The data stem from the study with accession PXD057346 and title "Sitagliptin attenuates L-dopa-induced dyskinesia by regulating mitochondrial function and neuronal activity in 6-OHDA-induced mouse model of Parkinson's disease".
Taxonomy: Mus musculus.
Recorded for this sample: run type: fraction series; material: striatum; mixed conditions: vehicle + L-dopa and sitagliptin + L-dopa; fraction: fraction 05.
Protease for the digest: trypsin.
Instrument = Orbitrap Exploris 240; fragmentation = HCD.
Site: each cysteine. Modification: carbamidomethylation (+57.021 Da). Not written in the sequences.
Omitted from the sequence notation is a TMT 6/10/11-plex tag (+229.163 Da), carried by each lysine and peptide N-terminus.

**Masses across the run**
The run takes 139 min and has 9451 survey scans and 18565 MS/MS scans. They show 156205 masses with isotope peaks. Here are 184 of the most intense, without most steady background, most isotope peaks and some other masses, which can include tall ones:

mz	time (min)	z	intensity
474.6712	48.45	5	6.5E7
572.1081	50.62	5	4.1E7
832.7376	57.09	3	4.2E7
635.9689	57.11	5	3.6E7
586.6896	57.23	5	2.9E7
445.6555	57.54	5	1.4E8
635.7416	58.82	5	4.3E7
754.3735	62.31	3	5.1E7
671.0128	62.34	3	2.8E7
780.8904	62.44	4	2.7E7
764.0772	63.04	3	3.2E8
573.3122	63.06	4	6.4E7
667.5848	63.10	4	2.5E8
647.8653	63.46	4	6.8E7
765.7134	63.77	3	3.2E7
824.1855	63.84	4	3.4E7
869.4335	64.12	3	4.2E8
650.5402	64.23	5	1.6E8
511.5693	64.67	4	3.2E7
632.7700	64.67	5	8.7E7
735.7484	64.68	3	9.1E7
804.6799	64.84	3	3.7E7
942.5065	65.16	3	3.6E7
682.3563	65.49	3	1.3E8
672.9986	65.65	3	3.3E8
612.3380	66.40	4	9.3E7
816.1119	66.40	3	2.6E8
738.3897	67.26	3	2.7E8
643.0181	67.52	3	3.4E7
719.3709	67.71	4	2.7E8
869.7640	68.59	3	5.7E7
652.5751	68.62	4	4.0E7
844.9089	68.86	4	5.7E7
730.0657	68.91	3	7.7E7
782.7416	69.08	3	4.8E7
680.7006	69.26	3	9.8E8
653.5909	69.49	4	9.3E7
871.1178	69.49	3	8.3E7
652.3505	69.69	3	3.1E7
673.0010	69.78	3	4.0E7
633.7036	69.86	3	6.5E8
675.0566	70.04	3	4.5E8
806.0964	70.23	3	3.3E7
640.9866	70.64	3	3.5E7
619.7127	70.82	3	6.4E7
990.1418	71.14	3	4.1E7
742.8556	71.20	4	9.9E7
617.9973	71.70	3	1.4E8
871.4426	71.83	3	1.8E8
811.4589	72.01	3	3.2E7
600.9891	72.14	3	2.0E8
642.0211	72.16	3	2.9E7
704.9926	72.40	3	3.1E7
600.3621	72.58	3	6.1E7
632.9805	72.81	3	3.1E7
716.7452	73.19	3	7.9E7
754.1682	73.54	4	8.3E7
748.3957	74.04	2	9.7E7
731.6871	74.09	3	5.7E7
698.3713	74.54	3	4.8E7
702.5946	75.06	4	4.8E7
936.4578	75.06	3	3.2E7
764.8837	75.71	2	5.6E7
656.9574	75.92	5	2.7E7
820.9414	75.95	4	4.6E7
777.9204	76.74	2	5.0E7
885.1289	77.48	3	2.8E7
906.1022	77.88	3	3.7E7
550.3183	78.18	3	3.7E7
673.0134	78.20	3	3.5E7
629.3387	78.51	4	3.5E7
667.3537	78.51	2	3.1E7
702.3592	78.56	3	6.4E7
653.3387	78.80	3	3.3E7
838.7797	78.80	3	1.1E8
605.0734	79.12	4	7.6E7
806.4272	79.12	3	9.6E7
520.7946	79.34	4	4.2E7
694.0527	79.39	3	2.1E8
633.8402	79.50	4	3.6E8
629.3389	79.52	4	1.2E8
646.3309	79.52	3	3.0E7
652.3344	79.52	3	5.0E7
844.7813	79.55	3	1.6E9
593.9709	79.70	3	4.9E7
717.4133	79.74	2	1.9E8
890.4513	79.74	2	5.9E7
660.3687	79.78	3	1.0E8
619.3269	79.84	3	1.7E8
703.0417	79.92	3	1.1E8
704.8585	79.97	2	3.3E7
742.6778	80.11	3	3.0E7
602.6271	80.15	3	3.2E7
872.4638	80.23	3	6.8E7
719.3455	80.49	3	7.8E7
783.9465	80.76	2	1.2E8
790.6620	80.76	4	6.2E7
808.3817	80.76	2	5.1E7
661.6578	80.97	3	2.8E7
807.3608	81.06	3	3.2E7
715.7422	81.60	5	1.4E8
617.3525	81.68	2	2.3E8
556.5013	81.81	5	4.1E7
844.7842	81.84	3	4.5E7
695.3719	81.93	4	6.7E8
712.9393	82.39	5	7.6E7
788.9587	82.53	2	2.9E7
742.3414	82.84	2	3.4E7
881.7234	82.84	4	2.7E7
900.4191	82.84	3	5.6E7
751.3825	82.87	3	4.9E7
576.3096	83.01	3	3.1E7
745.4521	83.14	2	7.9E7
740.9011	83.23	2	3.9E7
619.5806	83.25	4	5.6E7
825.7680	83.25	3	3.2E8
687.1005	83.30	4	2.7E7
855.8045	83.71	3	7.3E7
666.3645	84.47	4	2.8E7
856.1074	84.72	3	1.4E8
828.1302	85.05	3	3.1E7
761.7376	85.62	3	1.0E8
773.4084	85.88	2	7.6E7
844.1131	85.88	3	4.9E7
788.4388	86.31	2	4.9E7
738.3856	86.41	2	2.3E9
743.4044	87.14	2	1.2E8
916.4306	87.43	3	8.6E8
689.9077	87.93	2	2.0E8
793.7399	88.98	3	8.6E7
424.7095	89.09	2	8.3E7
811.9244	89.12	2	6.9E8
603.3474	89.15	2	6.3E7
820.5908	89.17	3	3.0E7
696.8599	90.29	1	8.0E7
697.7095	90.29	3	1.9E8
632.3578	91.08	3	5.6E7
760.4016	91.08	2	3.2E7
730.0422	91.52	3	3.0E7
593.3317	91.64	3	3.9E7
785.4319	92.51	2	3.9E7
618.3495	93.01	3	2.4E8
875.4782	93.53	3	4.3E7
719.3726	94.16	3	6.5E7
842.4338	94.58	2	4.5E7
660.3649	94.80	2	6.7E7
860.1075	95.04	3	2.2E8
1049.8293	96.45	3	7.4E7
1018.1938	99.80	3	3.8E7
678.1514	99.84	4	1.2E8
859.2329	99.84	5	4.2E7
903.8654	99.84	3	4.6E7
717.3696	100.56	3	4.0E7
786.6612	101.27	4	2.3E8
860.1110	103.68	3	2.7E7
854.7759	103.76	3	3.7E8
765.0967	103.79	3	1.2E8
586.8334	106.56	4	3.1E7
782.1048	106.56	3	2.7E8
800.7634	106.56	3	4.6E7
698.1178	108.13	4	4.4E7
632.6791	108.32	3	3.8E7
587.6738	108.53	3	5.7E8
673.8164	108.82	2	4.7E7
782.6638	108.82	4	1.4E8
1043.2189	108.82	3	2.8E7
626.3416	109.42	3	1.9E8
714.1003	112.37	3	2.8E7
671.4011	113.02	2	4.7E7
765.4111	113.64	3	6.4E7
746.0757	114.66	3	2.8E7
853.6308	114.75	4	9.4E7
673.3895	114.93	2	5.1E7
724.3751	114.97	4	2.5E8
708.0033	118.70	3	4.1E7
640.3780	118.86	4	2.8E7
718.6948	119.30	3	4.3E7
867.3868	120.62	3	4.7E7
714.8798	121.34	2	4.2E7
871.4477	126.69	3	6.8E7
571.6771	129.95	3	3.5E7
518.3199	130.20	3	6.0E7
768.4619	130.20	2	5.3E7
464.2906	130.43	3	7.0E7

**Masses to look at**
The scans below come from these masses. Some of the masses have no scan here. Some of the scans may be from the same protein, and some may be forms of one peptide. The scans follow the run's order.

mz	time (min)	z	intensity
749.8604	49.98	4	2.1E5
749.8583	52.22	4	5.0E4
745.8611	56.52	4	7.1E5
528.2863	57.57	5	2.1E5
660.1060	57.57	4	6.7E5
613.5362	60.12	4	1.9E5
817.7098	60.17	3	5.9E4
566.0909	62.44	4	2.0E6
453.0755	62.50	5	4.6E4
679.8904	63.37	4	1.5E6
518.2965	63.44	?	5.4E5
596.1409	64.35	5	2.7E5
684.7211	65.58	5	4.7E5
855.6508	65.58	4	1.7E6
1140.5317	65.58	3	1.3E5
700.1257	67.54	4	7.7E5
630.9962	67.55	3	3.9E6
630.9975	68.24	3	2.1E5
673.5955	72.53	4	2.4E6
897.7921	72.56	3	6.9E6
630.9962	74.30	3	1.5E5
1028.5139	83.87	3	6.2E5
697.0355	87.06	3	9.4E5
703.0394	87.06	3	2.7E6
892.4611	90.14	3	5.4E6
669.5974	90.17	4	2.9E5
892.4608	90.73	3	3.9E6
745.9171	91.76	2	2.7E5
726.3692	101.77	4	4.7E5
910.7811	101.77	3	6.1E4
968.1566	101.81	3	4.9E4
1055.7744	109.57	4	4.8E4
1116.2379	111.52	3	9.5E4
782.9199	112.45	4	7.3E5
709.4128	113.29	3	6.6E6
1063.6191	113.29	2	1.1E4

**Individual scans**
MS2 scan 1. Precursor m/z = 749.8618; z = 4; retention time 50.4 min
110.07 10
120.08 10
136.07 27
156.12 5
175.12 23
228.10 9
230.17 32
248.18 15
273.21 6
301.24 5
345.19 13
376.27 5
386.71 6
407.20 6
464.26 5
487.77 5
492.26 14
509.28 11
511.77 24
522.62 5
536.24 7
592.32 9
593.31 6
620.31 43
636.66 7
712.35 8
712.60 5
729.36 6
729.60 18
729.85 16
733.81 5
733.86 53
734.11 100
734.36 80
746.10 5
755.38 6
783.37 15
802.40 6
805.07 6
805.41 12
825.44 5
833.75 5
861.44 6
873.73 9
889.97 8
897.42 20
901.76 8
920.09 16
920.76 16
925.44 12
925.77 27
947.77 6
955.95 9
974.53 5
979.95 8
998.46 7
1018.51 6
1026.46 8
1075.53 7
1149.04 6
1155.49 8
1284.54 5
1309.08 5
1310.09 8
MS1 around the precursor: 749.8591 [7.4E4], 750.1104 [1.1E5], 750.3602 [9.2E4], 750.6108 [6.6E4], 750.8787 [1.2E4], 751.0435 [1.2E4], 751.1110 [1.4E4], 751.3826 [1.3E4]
Likeliest peptide: DFQYNEEEM[+15.9949]KADKEEMTR
Confidence: 99%
Alternative assignments: -
Protein: V-type proton ATPase subunit C 1 (Atp6v1c1, Q9Z1G3)
Peaks accounted for: immonium F = 120.08; immonium Y = 136.07; y1 = 175.12; tag ion = 230.17; b1 = 345.19; y3 = 407.20; a2 = 464.26; b2 = 492.26; y6²⁺ = 511.77; y9³⁺ = 522.62; y4 = 536.24; a3 = 592.32; b3 = 620.31; prec-CH4SO⁴⁺ = 733.86; prec-CH4SO⁴⁺ iso1 = 734.11; prec-CH4SO⁴⁺ iso2 = 734.36; a4 = 755.38; b4 = 783.37; b5 = 897.42; a6 = 998.46; b6 = 1026.46; b7 = 1155.49; b8 = 1284.54

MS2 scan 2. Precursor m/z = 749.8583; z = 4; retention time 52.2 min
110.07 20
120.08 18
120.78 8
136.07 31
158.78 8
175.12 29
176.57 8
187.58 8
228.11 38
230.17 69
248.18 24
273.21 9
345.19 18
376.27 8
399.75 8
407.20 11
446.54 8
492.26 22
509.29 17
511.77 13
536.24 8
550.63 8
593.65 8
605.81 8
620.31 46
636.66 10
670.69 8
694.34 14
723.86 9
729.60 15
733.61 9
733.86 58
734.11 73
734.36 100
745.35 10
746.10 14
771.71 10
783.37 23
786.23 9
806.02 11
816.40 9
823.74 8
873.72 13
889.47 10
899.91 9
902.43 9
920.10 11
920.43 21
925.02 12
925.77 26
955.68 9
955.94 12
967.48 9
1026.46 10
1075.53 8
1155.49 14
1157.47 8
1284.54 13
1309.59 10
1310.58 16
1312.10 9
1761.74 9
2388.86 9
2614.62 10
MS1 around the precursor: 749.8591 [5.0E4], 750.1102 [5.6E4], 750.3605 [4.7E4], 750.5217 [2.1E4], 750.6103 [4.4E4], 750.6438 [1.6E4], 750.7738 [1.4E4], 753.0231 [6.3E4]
The same precursor as scan 1, but 2 min later. Shared peaks include scan 1's b4, b6, b7, b8, y1, y3, y4 and y6²⁺.
Likeliest peptide: DFQYNEEEM[+15.9949]KADKEEMTR
Confidence: 99%
Alternative assignments: -
Protein: V-type proton ATPase subunit C 1 (Atp6v1c1, Q9Z1G3)
Peaks accounted for: immonium F = 120.08; immonium Y = 136.07; y1 = 175.12; tag ion = 230.17; b1 = 345.19; y3 = 407.20; b2 = 492.26; y6²⁺ = 511.77; y4 = 536.24; b3 = 620.31; prec-CH4SO⁴⁺ = 733.86; prec-CH4SO⁴⁺ iso1 = 734.11; prec-CH4SO⁴⁺ iso2 = 734.36; b4 = 783.37; b6 = 1026.46; b7 = 1155.49; b8 = 1284.54

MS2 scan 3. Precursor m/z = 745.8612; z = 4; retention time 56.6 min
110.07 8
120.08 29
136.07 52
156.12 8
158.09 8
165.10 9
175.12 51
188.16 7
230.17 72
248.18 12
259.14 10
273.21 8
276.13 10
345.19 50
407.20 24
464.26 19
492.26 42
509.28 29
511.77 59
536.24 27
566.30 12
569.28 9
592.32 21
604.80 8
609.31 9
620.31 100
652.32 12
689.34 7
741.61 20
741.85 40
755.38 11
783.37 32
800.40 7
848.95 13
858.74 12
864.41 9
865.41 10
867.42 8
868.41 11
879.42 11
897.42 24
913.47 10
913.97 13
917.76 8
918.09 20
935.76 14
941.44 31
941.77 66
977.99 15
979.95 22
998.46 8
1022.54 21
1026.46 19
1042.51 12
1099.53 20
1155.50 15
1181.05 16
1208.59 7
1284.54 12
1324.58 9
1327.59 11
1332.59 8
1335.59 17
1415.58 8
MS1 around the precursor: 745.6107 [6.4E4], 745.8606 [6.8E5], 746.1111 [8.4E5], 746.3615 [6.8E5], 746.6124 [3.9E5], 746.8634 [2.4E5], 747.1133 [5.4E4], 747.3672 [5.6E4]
Compared with scan 2, this peptide measures about 15.99 Da lighter. The peaks in common include scan 2's b4, b6, b7, b8, y1, y3, y4 and y6²⁺.
Likeliest peptide: DFQYNEEEMKADKEEMTR
Confidence: 99%
Alternative assignments: -
Protein: V-type proton ATPase subunit C 1 (Atp6v1c1, Q9Z1G3)
Peaks accounted for: immonium F = 120.08; immonium Y = 136.07; y1-NH3 = 158.09; y1 = 175.12; tag ion = 230.17; y2-NH3 = 259.14; int(FQ) = 276.13; b1 = 345.19; y3 = 407.20; a2 = 464.26; b2 = 492.26; y6²⁺ = 511.77; y4 = 536.24; y10³⁺ = 566.30; y7²⁺ = 569.28; a3 = 592.32; y8²⁺ = 604.80; y11³⁺ = 609.31; b3 = 620.31; y12³⁺ = 652.32; prec-NH3⁴⁺ = 741.61; prec-NH3⁴⁺ iso1 = 741.85; a4 = 755.38; b4 = 783.37; y10²⁺ = 848.95; b15³⁺ = 858.74; y17³⁺ = 879.42; b5 = 897.42; y11²⁺ = 913.47; y11²⁺ iso1 = 913.97; y12²⁺ = 977.99; b12²⁺ = 979.95; a6 = 998.46; y6 = 1022.54; b6 = 1026.46; y13²⁺ = 1042.51; y14²⁺ = 1099.53; b7 = 1155.50; y15²⁺ = 1181.05; y8 = 1208.59; b8 = 1284.54; b9 = 1415.58

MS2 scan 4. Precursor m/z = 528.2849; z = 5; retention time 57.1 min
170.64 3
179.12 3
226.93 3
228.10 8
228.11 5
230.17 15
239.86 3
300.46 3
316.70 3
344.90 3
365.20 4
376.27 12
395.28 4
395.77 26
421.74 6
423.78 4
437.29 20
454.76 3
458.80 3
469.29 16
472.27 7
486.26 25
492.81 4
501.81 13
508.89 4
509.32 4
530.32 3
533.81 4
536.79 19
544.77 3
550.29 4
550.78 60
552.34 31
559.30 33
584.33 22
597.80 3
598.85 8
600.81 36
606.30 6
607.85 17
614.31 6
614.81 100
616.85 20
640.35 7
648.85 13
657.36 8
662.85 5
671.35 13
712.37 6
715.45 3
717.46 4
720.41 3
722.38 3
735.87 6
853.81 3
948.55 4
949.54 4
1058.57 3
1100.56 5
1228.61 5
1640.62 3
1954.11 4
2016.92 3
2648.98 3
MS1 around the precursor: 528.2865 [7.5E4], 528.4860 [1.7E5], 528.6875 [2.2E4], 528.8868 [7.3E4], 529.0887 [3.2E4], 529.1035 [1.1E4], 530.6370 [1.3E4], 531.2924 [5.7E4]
Likeliest peptide: EVRDLEEQIETEM[+15.9949]GKK
Confidence: 99%
Alternative assignments: -
Protein: Coiled-coil domain-containing protein 22 (Ccdc22, Q9JIG7)
Peaks accounted for: tag ion = 230.17; b4²⁺ = 365.20; y1 = 376.27; y3²⁺ = 395.77; b5²⁺ = 421.74; y4-CH4SO²⁺ = 437.29; y4²⁺ = 469.29; b6²⁺ = 486.26; y5-CH4SO²⁺ = 501.81; y5²⁺ = 533.81; b7²⁺ = 550.78; y6-CH4SO²⁺ = 552.34; y6²⁺ = 584.33; b8-NH3²⁺ = 606.30; b8²⁺ = 614.81; y7-CH4SO²⁺ = 616.85; y7²⁺ = 648.85; b9-NH3²⁺ = 662.85; b9²⁺ = 671.35; b4-NH3 = 712.37; b10²⁺ = 735.87; b7 = 1100.56; b8 = 1228.61

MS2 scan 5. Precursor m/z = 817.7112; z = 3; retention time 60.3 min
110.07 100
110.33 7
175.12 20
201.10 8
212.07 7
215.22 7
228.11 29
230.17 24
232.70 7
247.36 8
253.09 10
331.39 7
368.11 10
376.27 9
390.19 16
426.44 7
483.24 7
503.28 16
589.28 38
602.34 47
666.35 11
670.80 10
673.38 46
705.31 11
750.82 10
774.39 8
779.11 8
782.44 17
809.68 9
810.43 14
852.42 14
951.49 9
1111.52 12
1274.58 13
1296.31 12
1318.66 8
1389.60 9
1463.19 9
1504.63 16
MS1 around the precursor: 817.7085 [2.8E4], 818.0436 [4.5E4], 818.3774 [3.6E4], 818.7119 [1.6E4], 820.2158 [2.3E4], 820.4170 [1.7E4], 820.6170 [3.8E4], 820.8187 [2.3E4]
Likeliest peptide: CLVAHHDDYCVWYSLQR
Confidence: 99%
Alternative assignments: -
Protein: Protein arginine N-methyltransferase 7 (Prmt7, Q922X9)
Peaks accounted for: immonium H = 110.07; y1 = 175.12; tag ion = 230.17; int(HD) = 253.09; int(HDD) = 368.11; b1 = 390.19; b2 = 503.28; b8²⁺ = 589.28; b3 = 602.34; y5 = 666.35; b9²⁺ = 670.80; b4 = 673.38; b10²⁺ = 750.82; a5 = 782.44; b5 = 810.43; y6 = 852.42; y7 = 951.49; y8 = 1111.52; y9 = 1274.58; y10 = 1389.60; y11 = 1504.63

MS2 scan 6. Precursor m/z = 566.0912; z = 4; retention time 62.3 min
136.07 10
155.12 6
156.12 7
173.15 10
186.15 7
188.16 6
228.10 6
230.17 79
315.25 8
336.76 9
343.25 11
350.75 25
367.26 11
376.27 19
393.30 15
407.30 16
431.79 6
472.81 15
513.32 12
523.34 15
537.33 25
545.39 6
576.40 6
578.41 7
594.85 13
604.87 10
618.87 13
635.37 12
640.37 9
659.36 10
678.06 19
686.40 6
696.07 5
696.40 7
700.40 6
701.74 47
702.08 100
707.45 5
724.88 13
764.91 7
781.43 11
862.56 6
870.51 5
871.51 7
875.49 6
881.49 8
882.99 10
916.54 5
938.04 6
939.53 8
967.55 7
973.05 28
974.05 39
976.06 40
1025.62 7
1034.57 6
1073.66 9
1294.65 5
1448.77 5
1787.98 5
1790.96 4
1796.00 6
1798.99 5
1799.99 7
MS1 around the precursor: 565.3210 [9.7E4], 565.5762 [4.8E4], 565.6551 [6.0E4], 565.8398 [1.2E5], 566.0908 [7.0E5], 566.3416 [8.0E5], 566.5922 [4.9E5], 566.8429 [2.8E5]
Likeliest peptide: LKIMEYYEKK
Confidence: 99%
Alternative assignments: -
Protein: V-type proton ATPase subunit E 1 (Atp6v1e1, P50518)
Peaks accounted for: immonium Y = 136.07; tag ion = 230.17; a1 = 315.25; b1 = 343.25; b2²⁺ = 350.75; y2²⁺ = 367.26; y1 = 376.27; b3²⁺ = 407.30; y3²⁺ = 431.79; b4²⁺ = 472.81; y4²⁺ = 513.32; b5²⁺ = 537.33; y5²⁺ = 594.85; b6²⁺ = 618.87; y9³⁺ = 640.37; y6²⁺ = 659.36; b7²⁺ = 700.40; y7²⁺ = 724.88; b8²⁺ = 764.91; y8²⁺ = 781.43; y3 = 862.56; y4 = 1025.62; b5 = 1073.66; y7 = 1448.77

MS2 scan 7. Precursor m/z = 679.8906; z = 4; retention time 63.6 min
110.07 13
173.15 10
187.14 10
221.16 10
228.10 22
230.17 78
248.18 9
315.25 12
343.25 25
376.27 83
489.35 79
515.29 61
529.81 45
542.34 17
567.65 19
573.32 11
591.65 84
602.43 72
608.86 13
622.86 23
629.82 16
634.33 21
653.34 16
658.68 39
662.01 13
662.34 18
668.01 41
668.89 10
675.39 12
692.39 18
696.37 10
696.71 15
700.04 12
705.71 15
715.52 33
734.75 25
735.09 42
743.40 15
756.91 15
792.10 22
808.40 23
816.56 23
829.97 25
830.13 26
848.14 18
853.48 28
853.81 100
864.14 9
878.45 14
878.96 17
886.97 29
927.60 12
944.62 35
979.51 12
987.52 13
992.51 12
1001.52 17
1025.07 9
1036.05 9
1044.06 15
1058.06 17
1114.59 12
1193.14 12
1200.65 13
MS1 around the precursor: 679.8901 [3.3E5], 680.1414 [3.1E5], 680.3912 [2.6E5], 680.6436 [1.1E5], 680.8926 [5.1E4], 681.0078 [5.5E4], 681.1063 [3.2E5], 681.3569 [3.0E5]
Likeliest peptide: LGDAKDSVREQDQTLLLK
Confidence: 99%
Alternative assignments: -
Protein: CLIP-associating protein 1 (Clasp1, Q80TV8)
Peaks accounted for: tag ion = 230.17; a1 = 315.25; b1 = 343.25; y1 = 376.27; y2 = 489.35; b3 = 515.29; b6²⁺ = 529.81; b7²⁺ = 573.32; b12³⁺ = 591.65; y3 = 602.43; b8²⁺ = 622.86; b13³⁺ = 634.33; b14³⁺ = 668.01; prec-H2O⁴⁺ = 675.39; b9-NH3²⁺ = 692.39; b15³⁺ = 705.71; y4 = 715.52; y15³⁺ = 734.75; y15³⁺ iso1 = 735.09; b16³⁺ = 743.40; b10-NH3²⁺ = 756.91; y17³⁺ = 792.10; y5 = 816.56; y12²⁺ = 829.97; b12-NH3²⁺ = 878.45; b12-NH3²⁺ iso1 = 878.96; b12²⁺ = 886.97; y6-NH3 = 927.60; y6 = 944.62; b14-H2O²⁺ = 992.51; b14²⁺ = 1001.52; b15²⁺ = 1058.06; b16²⁺ = 1114.59

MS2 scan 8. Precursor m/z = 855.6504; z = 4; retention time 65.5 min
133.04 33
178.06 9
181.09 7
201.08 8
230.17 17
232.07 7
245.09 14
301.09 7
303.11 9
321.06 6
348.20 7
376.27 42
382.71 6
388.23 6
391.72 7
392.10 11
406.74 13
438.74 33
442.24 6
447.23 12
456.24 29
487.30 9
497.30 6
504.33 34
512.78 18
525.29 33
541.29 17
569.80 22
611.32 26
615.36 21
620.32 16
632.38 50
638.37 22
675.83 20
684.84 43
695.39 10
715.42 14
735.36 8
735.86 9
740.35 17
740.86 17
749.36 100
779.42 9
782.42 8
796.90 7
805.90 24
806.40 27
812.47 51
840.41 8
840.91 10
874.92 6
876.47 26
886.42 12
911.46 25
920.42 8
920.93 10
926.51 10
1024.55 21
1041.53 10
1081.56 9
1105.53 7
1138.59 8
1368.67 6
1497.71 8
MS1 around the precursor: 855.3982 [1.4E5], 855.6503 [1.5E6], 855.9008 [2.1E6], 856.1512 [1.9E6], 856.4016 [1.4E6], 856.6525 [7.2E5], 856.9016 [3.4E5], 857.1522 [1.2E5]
Likeliest peptide: ASHLGSELGGTEELCCAAELDNPM[+15.9949]QQK
Confidence: 99%
Alternative assignments: -
Protein: Phospholipid transfer protein C2CD2L (C2cd2l, Q80X80)
Peaks accounted for: immonium C(cam) = 133.04; int(AE) = 201.08; tag ion = 230.17; int(CA) = 232.07; int(PM[+15.9949]) = 245.09; int(CAA) = 303.11; int(CC) = 321.06; b5²⁺ = 348.20; y1 = 376.27; b6-H2O²⁺ = 382.71; b2 = 388.23; b6²⁺ = 391.72; int(CCA) = 392.10; y5-CH4SO²⁺ = 406.74; y5²⁺ = 438.74; b7-H2O²⁺ = 447.23; b7²⁺ = 456.24; y2-NH3 = 487.30; a3 = 497.30; y2 = 504.33; b8²⁺ = 512.78; b3 = 525.29; b9²⁺ = 541.29; b10²⁺ = 569.80; b11-H2O²⁺ = 611.32; y3-NH3 = 615.36; b11²⁺ = 620.32; y3 = 632.38; b4 = 638.37; b12-H2O²⁺ = 675.83; b12²⁺ = 684.84; b5 = 695.39; y4-CH4SO = 715.42; b13-H2O²⁺ = 740.35; b13-H2O²⁺ iso1 = 740.86; b13²⁺ = 749.36; y4 = 779.42; b6 = 782.42; b14-H2O²⁺ = 796.90; b14²⁺ = 805.90; b14²⁺ iso1 = 806.40; y5-CH4SO = 812.47; y5 = 876.47; b7 = 911.46; y6-CH4SO = 926.51; b8 = 1024.55; y7-CH4SO = 1041.53; b9 = 1081.56; y7 = 1105.53; b10 = 1138.59; b12 = 1368.67; b13 = 1497.71

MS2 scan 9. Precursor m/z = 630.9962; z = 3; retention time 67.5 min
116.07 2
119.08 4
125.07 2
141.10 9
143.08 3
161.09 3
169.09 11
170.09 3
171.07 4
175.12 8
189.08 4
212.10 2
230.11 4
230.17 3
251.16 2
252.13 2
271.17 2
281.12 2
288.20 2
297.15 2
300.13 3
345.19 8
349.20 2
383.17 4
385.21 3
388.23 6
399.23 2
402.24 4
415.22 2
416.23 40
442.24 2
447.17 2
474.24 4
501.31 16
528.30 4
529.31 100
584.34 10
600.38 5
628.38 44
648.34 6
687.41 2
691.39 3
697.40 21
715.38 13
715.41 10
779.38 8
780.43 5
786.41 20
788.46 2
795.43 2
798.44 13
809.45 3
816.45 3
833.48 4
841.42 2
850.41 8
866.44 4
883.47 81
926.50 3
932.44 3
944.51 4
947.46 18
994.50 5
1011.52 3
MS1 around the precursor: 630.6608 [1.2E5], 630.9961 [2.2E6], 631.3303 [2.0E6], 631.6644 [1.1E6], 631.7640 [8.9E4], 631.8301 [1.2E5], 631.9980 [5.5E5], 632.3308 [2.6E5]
Likeliest peptide: DAIVSTQPAMM[+15.9949]VNLR
Confidence: 95%
Alternative assignments: -
Protein: Phospholipid transfer protein C2CD2L (C2cd2l, Q80X80)
Peaks accounted for: int(PA-CO) = 141.10; int(ST-CO) = 161.09; int(PA) = 169.09; int(ST-H2O) = 171.07; y1 = 175.12; int(ST) = 189.08; int(TQ-H2O) = 212.10; int(TQ) = 230.11; tag ion = 230.17; y2-NH3 = 271.17; y2 = 288.20; int(QPA) = 297.15; int(PAM) = 300.13; b1 = 345.19; y3-NH3 = 385.21; a2 = 388.23; y3 = 402.24; b2 = 416.23; y8-CH4SO²⁺ = 442.24; int(PAMM[+15.9949]) = 447.17; y8²⁺ = 474.24; b3 = 529.31; y5-CH4SO = 584.34; a4 = 600.38; b4 = 628.38; y5 = 648.34; a5 = 687.41; b5-H2O = 697.40; y6-CH4SO = 715.38; b5 = 715.41; y6 = 779.38; y7-CH4SO = 786.41; a6 = 788.46; b6-H2O = 798.44; b6 = 816.45; y7 = 850.41; y8-CH4SO = 883.47; b7-H2O = 926.50; b7 = 944.51; y8 = 947.46; y9-CH4SO = 1011.52

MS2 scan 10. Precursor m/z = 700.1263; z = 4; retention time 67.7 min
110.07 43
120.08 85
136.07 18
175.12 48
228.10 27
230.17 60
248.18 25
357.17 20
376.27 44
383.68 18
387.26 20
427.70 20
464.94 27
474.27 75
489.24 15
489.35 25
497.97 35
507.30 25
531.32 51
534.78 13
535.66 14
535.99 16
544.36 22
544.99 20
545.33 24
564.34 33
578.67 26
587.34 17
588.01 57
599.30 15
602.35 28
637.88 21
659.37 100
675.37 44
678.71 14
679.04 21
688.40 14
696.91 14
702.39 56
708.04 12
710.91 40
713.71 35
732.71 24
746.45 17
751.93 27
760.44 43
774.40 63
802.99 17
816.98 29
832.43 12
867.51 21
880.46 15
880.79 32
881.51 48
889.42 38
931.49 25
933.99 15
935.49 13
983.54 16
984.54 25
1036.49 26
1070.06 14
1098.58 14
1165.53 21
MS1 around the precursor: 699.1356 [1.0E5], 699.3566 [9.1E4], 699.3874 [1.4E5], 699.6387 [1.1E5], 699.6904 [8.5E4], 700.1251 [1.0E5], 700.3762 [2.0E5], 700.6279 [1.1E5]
Likeliest peptide: KVSSQRFEVIEFDDGAGSVLR
Confidence: 99%
Alternative assignments: -
Protein: Receptor-type tyrosine-protein phosphatase F (Ptprf, A2A8L5)
Peaks accounted for: immonium F = 120.08; y1 = 175.12; tag ion = 230.17; b3²⁺ = 387.26; b8³⁺ = 474.27; b9³⁺ = 507.30; y5 = 531.32; b10³⁺ = 544.99; b10³⁺ iso1 = 545.33; b6-NH3²⁺ = 564.34; b11³⁺ = 588.01; y6 = 602.35; b7-NH3²⁺ = 637.88; y7 = 659.37; b13³⁺ = 675.37; b8-NH3²⁺ = 702.39; b8²⁺ = 710.91; b14³⁺ = 713.71; b15³⁺ = 732.71; b9-NH3²⁺ = 751.93; b9²⁺ = 760.44; y8 = 774.40; b10²⁺ = 816.98; y9 = 889.42; y10 = 1036.49; b14²⁺ = 1070.06; b15²⁺ = 1098.58; y11 = 1165.53

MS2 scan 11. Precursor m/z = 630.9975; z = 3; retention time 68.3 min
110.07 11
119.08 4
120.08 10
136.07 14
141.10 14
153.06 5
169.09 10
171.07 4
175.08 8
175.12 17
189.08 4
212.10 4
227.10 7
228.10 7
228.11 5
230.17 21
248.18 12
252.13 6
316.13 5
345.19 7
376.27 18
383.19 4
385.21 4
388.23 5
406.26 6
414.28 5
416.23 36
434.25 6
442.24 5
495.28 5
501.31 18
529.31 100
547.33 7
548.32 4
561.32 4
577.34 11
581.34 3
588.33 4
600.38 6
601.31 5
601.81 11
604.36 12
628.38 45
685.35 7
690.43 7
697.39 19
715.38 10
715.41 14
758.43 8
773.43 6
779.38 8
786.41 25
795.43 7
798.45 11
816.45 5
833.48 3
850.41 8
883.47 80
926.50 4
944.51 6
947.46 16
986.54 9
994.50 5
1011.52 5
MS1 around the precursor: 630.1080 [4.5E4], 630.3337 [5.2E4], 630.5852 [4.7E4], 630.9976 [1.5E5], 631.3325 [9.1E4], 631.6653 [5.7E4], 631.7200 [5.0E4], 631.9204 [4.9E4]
Same precursor as scan 9. Recurring here: that scan's b4, b5, b6, b7, y1, y6, y7 and y8.
Likeliest peptide: DAIVSTQPAMM[+15.9949]VNLR
Confidence: 55%
Alternative assignments: DAIVSTQPAM[+15.9949]MVNLR, probability 45%
Positional isomers that this scan does not fully resolve.
Protein: Phospholipid transfer protein C2CD2L (C2cd2l, Q80X80)
Peaks accounted for, taking the likeliest candidate: y1 = 175.12; tag ion = 230.17; b1 = 345.19; y3-NH3 = 385.21; a2 = 388.23; b2 = 416.23; y4 = 501.31; b3 = 529.31; a4 = 600.38; b4 = 628.38; b5-H2O = 697.39; y6-CH4SO = 715.38; b5 = 715.41; y6 = 779.38; y7-CH4SO = 786.41; b6-H2O = 798.45; b6 = 816.45; y7 = 850.41; y8-CH4SO = 883.47; b7-H2O = 926.50; b7 = 944.51; y8 = 947.46; y9-CH4SO = 1011.52

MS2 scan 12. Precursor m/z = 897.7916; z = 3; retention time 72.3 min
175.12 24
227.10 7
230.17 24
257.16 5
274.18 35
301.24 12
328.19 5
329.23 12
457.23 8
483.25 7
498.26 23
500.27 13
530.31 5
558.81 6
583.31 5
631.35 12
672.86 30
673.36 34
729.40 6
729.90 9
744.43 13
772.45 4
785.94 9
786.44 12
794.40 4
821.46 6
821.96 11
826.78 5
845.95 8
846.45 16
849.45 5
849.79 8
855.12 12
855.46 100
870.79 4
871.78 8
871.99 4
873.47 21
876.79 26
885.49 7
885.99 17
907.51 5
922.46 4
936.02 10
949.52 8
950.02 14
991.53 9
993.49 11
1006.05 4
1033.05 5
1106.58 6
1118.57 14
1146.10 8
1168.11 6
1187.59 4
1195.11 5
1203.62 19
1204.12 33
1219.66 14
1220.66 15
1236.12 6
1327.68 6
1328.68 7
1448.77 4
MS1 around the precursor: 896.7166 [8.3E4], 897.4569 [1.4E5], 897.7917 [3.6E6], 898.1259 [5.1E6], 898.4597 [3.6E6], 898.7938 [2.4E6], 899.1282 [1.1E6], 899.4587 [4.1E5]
Likeliest peptide: VSNTLESRLDLIAQQM[+15.9949]M[+15.9949]PEVR
Confidence: 99%
Alternative assignments: -
Protein: V-type proton ATPase subunit E 1 (Atp6v1e1, P50518)
Peaks accounted for: y1 = 175.12; tag ion = 230.17; y2-NH3 = 257.16; y2 = 274.18; a1 = 301.24; b1 = 329.23; y4-NH3 = 483.25; y4 = 500.27; b3 = 530.31; b8²⁺ = 558.81; y5-CH4SO = 583.31; b4 = 631.35; b10²⁺ = 672.86; b10²⁺ iso1 = 673.36; b11²⁺ = 729.40; b11²⁺ iso1 = 729.90; b5 = 744.43; b12²⁺ = 785.94; b12²⁺ iso1 = 786.44; b13²⁺ = 821.46; b13²⁺ iso1 = 821.96; b6-H2O = 855.46; b6 = 873.47; b14²⁺ = 885.49; b15²⁺ = 949.52; b15²⁺ iso1 = 950.02; b10-NH3 = 1327.68; b10-NH3 iso1 = 1328.68

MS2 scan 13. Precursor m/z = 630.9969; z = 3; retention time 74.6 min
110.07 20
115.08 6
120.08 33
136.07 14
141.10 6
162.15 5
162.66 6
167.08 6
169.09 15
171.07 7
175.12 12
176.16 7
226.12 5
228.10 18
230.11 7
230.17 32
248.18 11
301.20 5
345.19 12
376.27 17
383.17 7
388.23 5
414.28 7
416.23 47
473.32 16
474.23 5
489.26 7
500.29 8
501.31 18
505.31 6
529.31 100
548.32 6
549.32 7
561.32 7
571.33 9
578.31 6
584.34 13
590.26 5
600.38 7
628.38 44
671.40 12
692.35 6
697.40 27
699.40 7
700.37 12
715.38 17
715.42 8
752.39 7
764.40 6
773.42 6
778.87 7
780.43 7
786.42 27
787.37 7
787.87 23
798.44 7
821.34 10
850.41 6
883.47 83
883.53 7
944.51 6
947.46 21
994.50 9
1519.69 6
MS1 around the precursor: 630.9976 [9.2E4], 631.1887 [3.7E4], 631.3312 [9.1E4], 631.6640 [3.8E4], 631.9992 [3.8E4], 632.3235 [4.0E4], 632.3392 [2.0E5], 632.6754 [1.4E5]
Same precursor as scan 9, but 7 min later. Recurring here: scan 9's b3, b4, b5, b7, y1, y7, y8 and y8²⁺.
Likeliest peptide: DAIVSTQPAMM[+15.9949]VNLR
Confidence: 60%
Alternative assignments: DAIVSTQPAM[+15.9949]MVNLR, probability 40%
Positional isomers that this scan does not fully resolve.
Protein: Phospholipid transfer protein C2CD2L (C2cd2l, Q80X80)
Peaks accounted for, taking the likeliest candidate: y1 = 175.12; tag ion = 230.17; b1 = 345.19; a2 = 388.23; b2 = 416.23; y8²⁺ = 474.23; y4 = 501.31; b3 = 529.31; y5-CH4SO = 584.34; a4 = 600.38; b4 = 628.38; b5-H2O = 697.40; y6-CH4SO = 715.38; b5 = 715.42; y7-CH4SO = 786.42; b6-H2O = 798.44; y7 = 850.41; y8-CH4SO = 883.47; b7 = 944.51; y8 = 947.46

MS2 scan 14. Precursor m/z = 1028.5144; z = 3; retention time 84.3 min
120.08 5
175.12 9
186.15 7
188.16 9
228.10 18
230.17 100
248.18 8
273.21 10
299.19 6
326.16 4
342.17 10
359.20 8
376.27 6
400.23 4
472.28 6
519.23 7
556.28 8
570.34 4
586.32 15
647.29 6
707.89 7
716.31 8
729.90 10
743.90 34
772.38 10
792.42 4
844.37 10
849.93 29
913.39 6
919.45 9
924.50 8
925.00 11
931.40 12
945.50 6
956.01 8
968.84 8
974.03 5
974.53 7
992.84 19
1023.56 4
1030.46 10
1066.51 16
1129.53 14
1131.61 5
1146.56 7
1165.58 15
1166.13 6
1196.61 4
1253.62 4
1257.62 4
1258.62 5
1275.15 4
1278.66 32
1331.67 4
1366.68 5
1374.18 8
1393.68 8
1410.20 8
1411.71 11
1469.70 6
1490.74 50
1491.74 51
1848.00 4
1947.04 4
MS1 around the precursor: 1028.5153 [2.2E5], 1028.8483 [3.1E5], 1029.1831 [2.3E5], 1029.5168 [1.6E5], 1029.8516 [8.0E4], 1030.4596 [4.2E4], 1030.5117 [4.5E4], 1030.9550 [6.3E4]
Likeliest peptide: no peptide assigned

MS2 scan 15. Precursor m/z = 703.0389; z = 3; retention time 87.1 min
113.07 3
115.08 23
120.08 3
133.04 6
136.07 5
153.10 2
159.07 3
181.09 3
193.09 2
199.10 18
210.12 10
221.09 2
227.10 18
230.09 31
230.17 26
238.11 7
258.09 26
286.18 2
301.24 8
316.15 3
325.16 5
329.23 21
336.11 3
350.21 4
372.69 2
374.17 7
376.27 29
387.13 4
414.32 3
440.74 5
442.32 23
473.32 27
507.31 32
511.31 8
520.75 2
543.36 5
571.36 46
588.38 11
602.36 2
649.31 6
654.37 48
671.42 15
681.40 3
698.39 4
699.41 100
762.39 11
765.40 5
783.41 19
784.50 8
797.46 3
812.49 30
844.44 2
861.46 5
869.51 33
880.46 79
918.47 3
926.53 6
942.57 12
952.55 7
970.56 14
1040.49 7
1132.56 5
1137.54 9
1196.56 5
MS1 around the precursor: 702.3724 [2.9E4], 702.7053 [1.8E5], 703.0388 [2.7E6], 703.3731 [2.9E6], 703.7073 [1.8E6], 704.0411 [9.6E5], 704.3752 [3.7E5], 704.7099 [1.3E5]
Likeliest peptide: VIEQLGTPCPEFMK
Confidence: 99%
Alternative assignments: -
Protein: Mitogen-activated protein kinase 10 (Mapk10, Q61831) (or a close relative)
Peaks accounted for: immonium F = 120.08; immonium C(cam) = 133.04; int(GT) = 159.07; int(TP-H2O) = 181.09; int(TP) = 199.10; int(PE) = 227.10; int(PC-CO) = 230.09; tag ion = 230.17; int(PC) = 258.09; a1 = 301.24; b1 = 329.23; int(PEF) = 374.17; y1 = 376.27; int(CPE) = 387.13; a2 = 414.32; y5²⁺ = 440.74; b2 = 442.32; y2 = 507.31; y6²⁺ = 520.75; a3 = 543.36; b3 = 571.36; y3 = 654.37; a4 = 671.42; b4-H2O = 681.40; b4 = 699.41; y4-H2O = 765.40; y4 = 783.41; a5 = 784.50; b5 = 812.49; b6 = 869.51; y5 = 880.46; a7 = 942.57; b7-H2O = 952.55; b7 = 970.56; y6 = 1040.49; y7 = 1137.54

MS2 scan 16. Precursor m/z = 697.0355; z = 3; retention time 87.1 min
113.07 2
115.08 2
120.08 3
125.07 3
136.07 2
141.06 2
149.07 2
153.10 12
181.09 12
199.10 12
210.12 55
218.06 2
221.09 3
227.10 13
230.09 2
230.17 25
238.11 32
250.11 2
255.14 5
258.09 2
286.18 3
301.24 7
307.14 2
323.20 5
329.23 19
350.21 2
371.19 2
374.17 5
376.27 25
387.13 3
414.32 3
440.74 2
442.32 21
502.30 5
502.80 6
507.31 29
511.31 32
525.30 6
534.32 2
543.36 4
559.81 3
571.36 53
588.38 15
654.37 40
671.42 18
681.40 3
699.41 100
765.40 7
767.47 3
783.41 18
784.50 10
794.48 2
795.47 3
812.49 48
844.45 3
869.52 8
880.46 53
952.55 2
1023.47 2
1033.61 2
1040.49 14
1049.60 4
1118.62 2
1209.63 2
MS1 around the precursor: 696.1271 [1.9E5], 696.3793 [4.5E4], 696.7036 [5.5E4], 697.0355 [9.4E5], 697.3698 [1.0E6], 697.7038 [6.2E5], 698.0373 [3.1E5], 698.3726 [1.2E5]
Relative to scan 15, this peptide measures about 18.01 Da lighter. Shared peaks include that scan's b6, y1, y2, y3, y4, y5, y5²⁺ and y6. Shifted by that mass: that scan's b7 to 952.55.
Likeliest peptide: VIEQLGT[-18.0106]PCPEFMK
Confidence: 90%
Alternative assignments: -
Protein: Mitogen-activated protein kinase 10 (Mapk10, Q61831) (or a close relative)
Peaks accounted for: int(GT[-18.0106]-CO) = 113.07; immonium F = 120.08; int(GT[-18.0106]) = 141.06; int(T[-18.0106]P-CO) = 153.10; int(T[-18.0106]P) = 181.09; int(PE-CO) = 199.10; int(PE) = 227.10; int(PC-CO) = 230.09; tag ion = 230.17; int(GT[-18.0106]P) = 238.11; int(PC) = 258.09; a1 = 301.24; b1 = 329.23; int(IEQ) = 371.19; int(PEF) = 374.17; y1 = 376.27; int(CPE) = 387.13; a2 = 414.32; y5²⁺ = 440.74; b2 = 442.32; y2 = 507.31; a3 = 543.36; b3 = 571.36; y3 = 654.37; a4 = 671.42; b4-H2O = 681.40; b4 = 699.41; y4-H2O = 765.40; y4 = 783.41; a5 = 784.50; b5-H2O = 794.48; b5-NH3 = 795.47; b5 = 812.49; b6 = 869.52; y5 = 880.46; b7 = 952.55; y6-NH3 = 1023.47; y6 = 1040.49; b8 = 1049.60; b9 = 1209.63

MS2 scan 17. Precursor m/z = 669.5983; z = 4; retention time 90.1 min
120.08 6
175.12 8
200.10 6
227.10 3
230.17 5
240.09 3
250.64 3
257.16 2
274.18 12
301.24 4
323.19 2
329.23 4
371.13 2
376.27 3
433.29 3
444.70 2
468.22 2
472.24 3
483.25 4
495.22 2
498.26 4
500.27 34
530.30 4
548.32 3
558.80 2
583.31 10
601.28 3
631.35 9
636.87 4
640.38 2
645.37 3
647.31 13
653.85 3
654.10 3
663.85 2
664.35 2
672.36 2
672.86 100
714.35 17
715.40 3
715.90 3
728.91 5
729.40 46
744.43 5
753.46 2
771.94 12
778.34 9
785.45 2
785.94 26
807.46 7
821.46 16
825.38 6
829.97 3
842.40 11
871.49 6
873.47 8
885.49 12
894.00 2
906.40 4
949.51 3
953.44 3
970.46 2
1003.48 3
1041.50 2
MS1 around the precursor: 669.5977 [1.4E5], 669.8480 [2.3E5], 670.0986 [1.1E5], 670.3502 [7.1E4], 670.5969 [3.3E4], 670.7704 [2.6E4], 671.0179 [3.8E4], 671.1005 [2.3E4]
Relative to scan 12, the neutral mass is about 15.99 Da lighter. Shared peaks include that scan's b11²⁺, b12²⁺, b13²⁺, b14²⁺, b15²⁺, y1, y2 and y4.
Likeliest peptide: VSNTLESRLDLIAQQMM[+15.9949]PEVR
Confidence: 95%
Alternative assignments: VSNTLESRLDLIAQQM[+15.9949]MPEVR, probability 5%
Positional isomers that this scan does not fully resolve.
Protein: V-type proton ATPase subunit E 1 (Atp6v1e1, P50518)
Peaks accounted for, taking the likeliest candidate: y1 = 175.12; int(AQ) = 200.10; int(PE) = 227.10; tag ion = 230.17; y4²⁺ = 250.64; y2-NH3 = 257.16; y2 = 274.18; a1 = 301.24; b1 = 329.23; y7-H2O²⁺ = 444.70; int(SRLD) = 472.24; y4-NH3 = 483.25; y4 = 500.27; b3 = 530.30; b8²⁺ = 558.80; y5-CH4SO = 583.31; y10-NH3²⁺ = 601.28; b4 = 631.35; y5 = 647.31; b10-H2O²⁺ = 663.85; b10-NH3²⁺ = 664.35; b10²⁺ = 672.86; y6-CH4SO = 714.35; b11²⁺ = 729.40; b5 = 744.43; y6 = 778.34; b12²⁺ = 785.94; b13²⁺ = 821.46; y7-CH4SO = 842.40; b6 = 873.47; b14²⁺ = 885.49; y7 = 906.40; b15²⁺ = 949.51; y8-CH4SO = 970.46; y9-CH4SO = 1041.50

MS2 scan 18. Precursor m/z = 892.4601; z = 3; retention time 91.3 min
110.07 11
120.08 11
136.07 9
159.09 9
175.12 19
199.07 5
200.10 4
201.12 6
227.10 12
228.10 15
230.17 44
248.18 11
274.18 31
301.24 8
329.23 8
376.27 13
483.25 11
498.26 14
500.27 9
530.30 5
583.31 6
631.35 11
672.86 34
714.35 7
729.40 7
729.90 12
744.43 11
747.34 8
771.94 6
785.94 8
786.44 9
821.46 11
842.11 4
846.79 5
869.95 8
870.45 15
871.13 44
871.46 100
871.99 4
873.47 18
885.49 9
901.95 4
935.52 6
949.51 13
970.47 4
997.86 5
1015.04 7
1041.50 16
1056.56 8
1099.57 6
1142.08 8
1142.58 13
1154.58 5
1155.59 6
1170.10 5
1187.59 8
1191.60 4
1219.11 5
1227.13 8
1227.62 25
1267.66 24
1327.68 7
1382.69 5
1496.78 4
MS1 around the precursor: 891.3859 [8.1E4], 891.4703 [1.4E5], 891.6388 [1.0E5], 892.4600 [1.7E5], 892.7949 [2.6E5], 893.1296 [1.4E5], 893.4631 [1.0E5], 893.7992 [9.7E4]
Same neutral mass as scan 17, at another charge. Shared peaks include scan 17's b11²⁺, b12²⁺, b13²⁺, b14²⁺, b15²⁺, y1, y2 and y4.
Likeliest peptide: VSNTLESRLDLIAQQMM[+15.9949]PEVR
Confidence: 80%
Alternative assignments: VSNTLESRLDLIAQQM[+15.9949]MPEVR, probability 15%
Positional isomers that this scan does not fully resolve.
Protein: V-type proton ATPase subunit E 1 (Atp6v1e1, P50518)
Peaks accounted for, taking the likeliest candidate: y1 = 175.12; tag ion = 230.17; y2 = 274.18; a1 = 301.24; b1 = 329.23; y4-NH3 = 483.25; y4 = 500.27; b3 = 530.30; y5-CH4SO = 583.31; b4 = 631.35; b10²⁺ = 672.86; y6-CH4SO = 714.35; b11²⁺ = 729.40; b11²⁺ iso1 = 729.90; b5 = 744.43; b12²⁺ = 785.94; b12²⁺ iso1 = 786.44; b13²⁺ = 821.46; y15-CH4SO²⁺ = 869.95; y15-CH4SO²⁺ iso1 = 870.45; prec-CH4SO³⁺ = 871.13; prec-CH4SO³⁺ iso1 = 871.46; b6 = 873.47; b14²⁺ = 885.49; y15²⁺ = 901.95; b15²⁺ = 949.51; y8-CH4SO = 970.47; b16²⁺ = 1015.04; y9-CH4SO = 1041.50; b8-NH3 = 1099.57; y10-CH4SO = 1154.58; y10-CH4SO iso1 = 1155.59; y11-CH4SO = 1267.66; b10-NH3 = 1327.68; y12-CH4SO = 1382.69

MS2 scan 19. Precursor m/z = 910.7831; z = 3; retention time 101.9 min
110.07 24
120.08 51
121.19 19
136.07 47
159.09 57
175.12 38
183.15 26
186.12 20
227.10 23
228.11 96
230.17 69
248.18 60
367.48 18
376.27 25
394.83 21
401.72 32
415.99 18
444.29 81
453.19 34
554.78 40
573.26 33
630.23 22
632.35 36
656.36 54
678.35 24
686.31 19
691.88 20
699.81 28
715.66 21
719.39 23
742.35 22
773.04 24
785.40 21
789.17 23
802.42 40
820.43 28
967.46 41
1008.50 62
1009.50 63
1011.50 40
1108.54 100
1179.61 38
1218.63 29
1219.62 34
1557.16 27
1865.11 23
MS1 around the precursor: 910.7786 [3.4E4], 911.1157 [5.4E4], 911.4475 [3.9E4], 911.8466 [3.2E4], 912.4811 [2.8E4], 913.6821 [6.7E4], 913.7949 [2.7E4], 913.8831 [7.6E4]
Likeliest peptide: MLSASTM[+15.9949]LVQWEPPEEPN[+0.9840]GLVR
Confidence: 98%
Alternative assignments: -
Protein: Receptor-type tyrosine-protein phosphatase F (Ptprf, A2A8L5)
Peaks accounted for: immonium W = 159.09; y1 = 175.12; tag ion = 230.17; y4 = 444.29; int(EPPE) = 453.19; y10²⁺ = 554.78; b4 = 632.35; y6 = 656.36; b5 = 719.39; y7 = 785.40; b6-H2O = 802.42; b6 = 820.43; b7 = 967.46; y9 = 1011.50; y10 = 1108.54; b9 = 1179.61

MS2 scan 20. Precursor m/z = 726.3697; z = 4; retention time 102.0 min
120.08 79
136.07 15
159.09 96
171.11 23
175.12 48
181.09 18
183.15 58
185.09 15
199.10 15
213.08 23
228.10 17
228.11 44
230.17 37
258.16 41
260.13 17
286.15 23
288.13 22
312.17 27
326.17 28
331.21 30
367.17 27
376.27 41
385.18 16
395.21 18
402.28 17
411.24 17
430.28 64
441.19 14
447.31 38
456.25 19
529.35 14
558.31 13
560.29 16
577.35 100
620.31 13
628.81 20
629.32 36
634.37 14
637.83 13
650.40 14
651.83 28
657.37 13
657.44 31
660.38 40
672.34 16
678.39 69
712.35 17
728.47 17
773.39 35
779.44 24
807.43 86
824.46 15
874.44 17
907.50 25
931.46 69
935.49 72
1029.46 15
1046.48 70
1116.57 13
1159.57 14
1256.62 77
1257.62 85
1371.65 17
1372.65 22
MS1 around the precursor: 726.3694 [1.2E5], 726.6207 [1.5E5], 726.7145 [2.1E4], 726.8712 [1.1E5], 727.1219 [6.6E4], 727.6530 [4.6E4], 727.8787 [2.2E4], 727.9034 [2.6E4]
Likeliest peptide: TVFTEQPTWVIDPIDGTTNFVHR
Confidence: 99%
Alternative assignments: -
Protein: a variant or close relative of Inositol monophosphatase 1 (Impa1, O55023)
Peaks accounted for: immonium F = 120.08; immonium W = 159.09; int(PT-CO) = 171.11; y1 = 175.12; int(PT-H2O) = 181.09; int(DP-CO) = 185.09; int(PT) = 199.10; int(DP) = 213.08; tag ion = 230.17; int(WV-CO) = 258.16; int(TW-CO) = 260.13; int(WV) = 286.15; int(TW) = 288.13; y2 = 312.17; int(IDP) = 326.17; b1 = 331.21; int(PTW-H2O) = 367.17; int(PTW) = 385.18; a2 = 402.28; y3 = 411.24; b2 = 430.28; int(DPID) = 441.19; y4 = 558.31; b3 = 577.35; y11²⁺ = 628.81; a4 = 650.40; b4-H2O = 660.38; y5 = 672.34; b4 = 678.39; int(PTWVID) = 712.35; y6 = 773.39; a5 = 779.44; b5 = 807.43; y7 = 874.44; a6 = 907.50; y8 = 931.46; b6 = 935.49; y9-NH3 = 1029.46; y9 = 1046.48; y10 = 1159.57; y11 = 1256.62; y11 iso1 = 1257.62; y12 = 1371.65; y12 iso1 = 1372.65

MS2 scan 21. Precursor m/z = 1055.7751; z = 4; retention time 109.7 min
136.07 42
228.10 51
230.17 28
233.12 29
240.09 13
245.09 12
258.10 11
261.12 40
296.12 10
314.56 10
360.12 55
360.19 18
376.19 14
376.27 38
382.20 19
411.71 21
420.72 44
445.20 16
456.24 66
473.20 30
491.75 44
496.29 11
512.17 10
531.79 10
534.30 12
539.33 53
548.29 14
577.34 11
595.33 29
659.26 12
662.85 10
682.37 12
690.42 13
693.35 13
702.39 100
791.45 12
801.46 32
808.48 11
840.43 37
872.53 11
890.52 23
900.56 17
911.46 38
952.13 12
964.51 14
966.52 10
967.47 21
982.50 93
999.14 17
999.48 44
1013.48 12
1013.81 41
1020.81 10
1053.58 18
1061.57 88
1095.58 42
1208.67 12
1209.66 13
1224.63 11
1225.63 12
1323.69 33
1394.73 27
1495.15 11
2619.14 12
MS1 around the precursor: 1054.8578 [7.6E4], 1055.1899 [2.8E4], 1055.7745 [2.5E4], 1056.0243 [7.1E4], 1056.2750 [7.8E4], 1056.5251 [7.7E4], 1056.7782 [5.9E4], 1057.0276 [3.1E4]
Likeliest peptide: HLDSSAAAIIDAPM[+15.9949]DIPGLNLSQQEYYPYVYYK
Confidence: 90%
Alternative assignments: -
Protein: V-type proton ATPase subunit C 1 (Atp6v1c1, Q9Z1G3)
Peaks accounted for: immonium Y = 136.07; tag ion = 230.17; int(YP-CO) = 233.12; int(QE-H2O) = 240.09; int(PM[+15.9949]) = 245.09; int(QE) = 258.10; int(YP) = 261.12; int(PM[+15.9949]D) = 360.12; int(PYV) = 360.19; b5-H2O²⁺ = 376.19; y1 = 376.27; int(PGLN) = 382.20; b6-H2O²⁺ = 411.71; b6²⁺ = 420.72; b7²⁺ = 456.24; int(PM[+15.9949]DI) = 473.20; b8²⁺ = 491.75; y2 = 539.33; b9²⁺ = 548.29; b3 = 595.33; b4 = 682.37; y3 = 702.39; y4 = 801.46; b6 = 840.43; b7 = 911.46; y5 = 964.51; b8 = 982.50; y6 = 1061.57; b9 = 1095.58; b10 = 1208.67; y7 = 1224.63; y7 iso1 = 1225.63; b11 = 1323.69; b12 = 1394.73

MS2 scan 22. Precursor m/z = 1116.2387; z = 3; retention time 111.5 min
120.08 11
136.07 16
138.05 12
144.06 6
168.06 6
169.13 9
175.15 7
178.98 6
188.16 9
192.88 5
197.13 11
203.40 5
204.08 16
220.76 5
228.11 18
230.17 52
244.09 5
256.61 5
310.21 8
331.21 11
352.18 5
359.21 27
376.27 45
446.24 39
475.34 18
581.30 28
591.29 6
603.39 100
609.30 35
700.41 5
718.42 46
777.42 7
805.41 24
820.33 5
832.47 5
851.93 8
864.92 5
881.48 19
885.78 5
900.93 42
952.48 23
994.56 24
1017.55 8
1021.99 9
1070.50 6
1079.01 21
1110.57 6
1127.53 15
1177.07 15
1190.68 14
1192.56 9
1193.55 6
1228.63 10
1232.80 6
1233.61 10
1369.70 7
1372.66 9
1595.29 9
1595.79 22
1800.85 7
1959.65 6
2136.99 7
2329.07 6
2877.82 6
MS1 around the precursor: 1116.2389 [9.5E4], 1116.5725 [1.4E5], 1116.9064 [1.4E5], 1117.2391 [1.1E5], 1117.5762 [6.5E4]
Likeliest peptide: none found

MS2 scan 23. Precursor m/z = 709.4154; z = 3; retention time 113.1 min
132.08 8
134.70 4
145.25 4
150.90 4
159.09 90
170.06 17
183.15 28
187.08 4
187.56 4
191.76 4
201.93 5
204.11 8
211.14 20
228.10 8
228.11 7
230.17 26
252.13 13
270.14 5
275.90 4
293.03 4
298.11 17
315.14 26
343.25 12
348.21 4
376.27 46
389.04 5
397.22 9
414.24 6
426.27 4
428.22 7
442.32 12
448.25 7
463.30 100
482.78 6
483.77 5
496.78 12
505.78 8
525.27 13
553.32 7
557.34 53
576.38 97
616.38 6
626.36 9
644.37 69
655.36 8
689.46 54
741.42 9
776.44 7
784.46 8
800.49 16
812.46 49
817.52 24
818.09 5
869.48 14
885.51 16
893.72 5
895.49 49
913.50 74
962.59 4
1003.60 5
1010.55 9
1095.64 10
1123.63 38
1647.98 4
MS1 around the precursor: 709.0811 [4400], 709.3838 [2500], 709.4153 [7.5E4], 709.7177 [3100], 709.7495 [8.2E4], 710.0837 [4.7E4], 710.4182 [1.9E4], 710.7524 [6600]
Likeliest peptide: LVDSPATPIWQLISK
Confidence: 99%
Alternative assignments: -
Protein: Ubiquitin-like protein 4A (Ubl4a, P21126)
Peaks accounted for: immonium W = 159.09; int(PI-CO) = 183.15; int(PI) = 211.14; tag ion = 230.17; int(PAT-H2O) = 252.13; int(PAT) = 270.14; int(WQ) = 315.14; b1 = 343.25; y1 = 376.27; int(PIW) = 397.22; int(IWQ) = 428.22; b2 = 442.32; y2 = 463.30; int(PIWQ) = 525.27; b3 = 557.34; y3 = 576.38; a4 = 616.38; b4-H2O = 626.36; b4 = 644.37; y4 = 689.46; b5 = 741.42; a6 = 784.46; y5-NH3 = 800.49; b6 = 812.46; y5 = 817.52; a7 = 885.51; b7-H2O = 895.49; b7 = 913.50; y6 = 1003.60; b8 = 1010.55; a9 = 1095.64; b9 = 1123.63

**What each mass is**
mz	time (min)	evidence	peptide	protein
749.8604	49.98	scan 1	DFQYNEEEM[+15.9949]KADKEEMTR	Atp6v1c1
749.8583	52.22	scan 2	DFQYNEEEM[+15.9949]KADKEEMTR	Atp6v1c1
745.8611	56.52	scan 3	DFQYNEEEMKADKEEMTR	Atp6v1c1
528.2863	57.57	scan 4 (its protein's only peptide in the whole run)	EVRDLEEQIETEM[+15.9949]GKK	Ccdc22 (rests on one peptide)
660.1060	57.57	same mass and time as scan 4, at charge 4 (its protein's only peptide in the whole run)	EVRDLEEQIETEM[+15.9949]GKK	Ccdc22 (rests on one peptide)
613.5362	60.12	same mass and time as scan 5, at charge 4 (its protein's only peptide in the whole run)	CLVAHHDDYCVWYSLQR	Prmt7 (rests on one peptide)
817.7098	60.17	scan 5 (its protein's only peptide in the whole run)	CLVAHHDDYCVWYSLQR	Prmt7 (rests on one peptide)
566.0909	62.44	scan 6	LKIMEYYEKK	Atp6v1e1
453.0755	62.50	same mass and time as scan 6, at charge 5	LKIMEYYEKK	Atp6v1e1
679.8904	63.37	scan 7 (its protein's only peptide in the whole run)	LGDAKDSVREQDQTLLLK	Clasp1 (rests on one peptide)
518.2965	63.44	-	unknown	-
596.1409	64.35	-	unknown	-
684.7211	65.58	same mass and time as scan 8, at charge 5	ASHLGSELGGTEELCCAAELDNPM[+15.9949]QQK	C2cd2l
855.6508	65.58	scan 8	ASHLGSELGGTEELCCAAELDNPM[+15.9949]QQK	C2cd2l
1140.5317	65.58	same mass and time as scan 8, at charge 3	ASHLGSELGGTEELCCAAELDNPM[+15.9949]QQK	C2cd2l
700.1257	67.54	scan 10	KVSSQRFEVIEFDDGAGSVLR	Ptprf
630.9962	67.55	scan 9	DAIVSTQPAMM[+15.9949]VNLR	C2cd2l
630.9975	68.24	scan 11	DAIVSTQPAMM[+15.9949]VNLR (site uncertain)	C2cd2l
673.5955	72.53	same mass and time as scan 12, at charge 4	VSNTLESRLDLIAQQM[+15.9949]M[+15.9949]PEVR	Atp6v1e1
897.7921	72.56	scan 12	VSNTLESRLDLIAQQM[+15.9949]M[+15.9949]PEVR	Atp6v1e1
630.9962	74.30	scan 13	DAIVSTQPAMM[+15.9949]VNLR (site uncertain)	C2cd2l
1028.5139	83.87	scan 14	unknown	-
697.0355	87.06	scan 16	VIEQLGT[-18.0106]PCPEFMK	Mapk10 (or a close relative)
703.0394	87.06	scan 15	VIEQLGTPCPEFMK	Mapk10 (or a close relative)
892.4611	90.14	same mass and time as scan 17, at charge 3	VSNTLESRLDLIAQQMM[+15.9949]PEVR (site uncertain)	Atp6v1e1
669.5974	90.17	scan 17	VSNTLESRLDLIAQQMM[+15.9949]PEVR (site uncertain)	Atp6v1e1
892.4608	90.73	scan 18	VSNTLESRLDLIAQQMM[+15.9949]PEVR (site uncertain)	Atp6v1e1
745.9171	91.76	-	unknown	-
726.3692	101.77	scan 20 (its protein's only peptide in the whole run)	TVFTEQPTWVIDPIDGTTNFVHR	a variant or close relative of Impa1 (rests on one peptide)
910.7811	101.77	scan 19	MLSASTM[+15.9949]LVQWEPPEEPN[+0.9840]GLVR	Ptprf
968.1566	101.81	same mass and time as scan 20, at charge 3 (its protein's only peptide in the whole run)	TVFTEQPTWVIDPIDGTTNFVHR	a variant or close relative of Impa1 (rests on one peptide)
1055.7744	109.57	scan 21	HLDSSAAAIIDAPM[+15.9949]DIPGLNLSQQEYYPYVYYK	Atp6v1c1
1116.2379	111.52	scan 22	unknown	-
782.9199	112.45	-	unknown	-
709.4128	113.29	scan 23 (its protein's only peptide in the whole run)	LVDSPATPIWQLISK	Ubl4a (rests on one peptide)
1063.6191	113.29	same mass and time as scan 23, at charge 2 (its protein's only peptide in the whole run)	LVDSPATPIWQLISK	Ubl4a (rests on one peptide)

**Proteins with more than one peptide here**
- Scans 1, 2, 3 and 21: 2 peptides of V-type proton ATPase subunit C 1 (Atp6v1c1, Q9Z1G3). These scans cover residues 250-267 and 341-373 of its 382 residues.
- Scans 6, 12, 17 and 18: 2 peptides of V-type proton ATPase subunit E 1 (Atp6v1e1, P50518). These scans cover residues 51-60 and 192-212 of its 226 residues.
- Scans 8, 9, 11 and 13: 2 peptides of Phospholipid transfer protein C2CD2L (C2cd2l, Q80X80). These scans cover residues 244-258 and 295-321 of its 706 residues.
- Scans 10 and 19: 2 peptides of Receptor-type tyrosine-protein phosphatase F (Ptprf, A2A8L5). These scans cover residues 72-92 and 424-445 of its 1898 residues.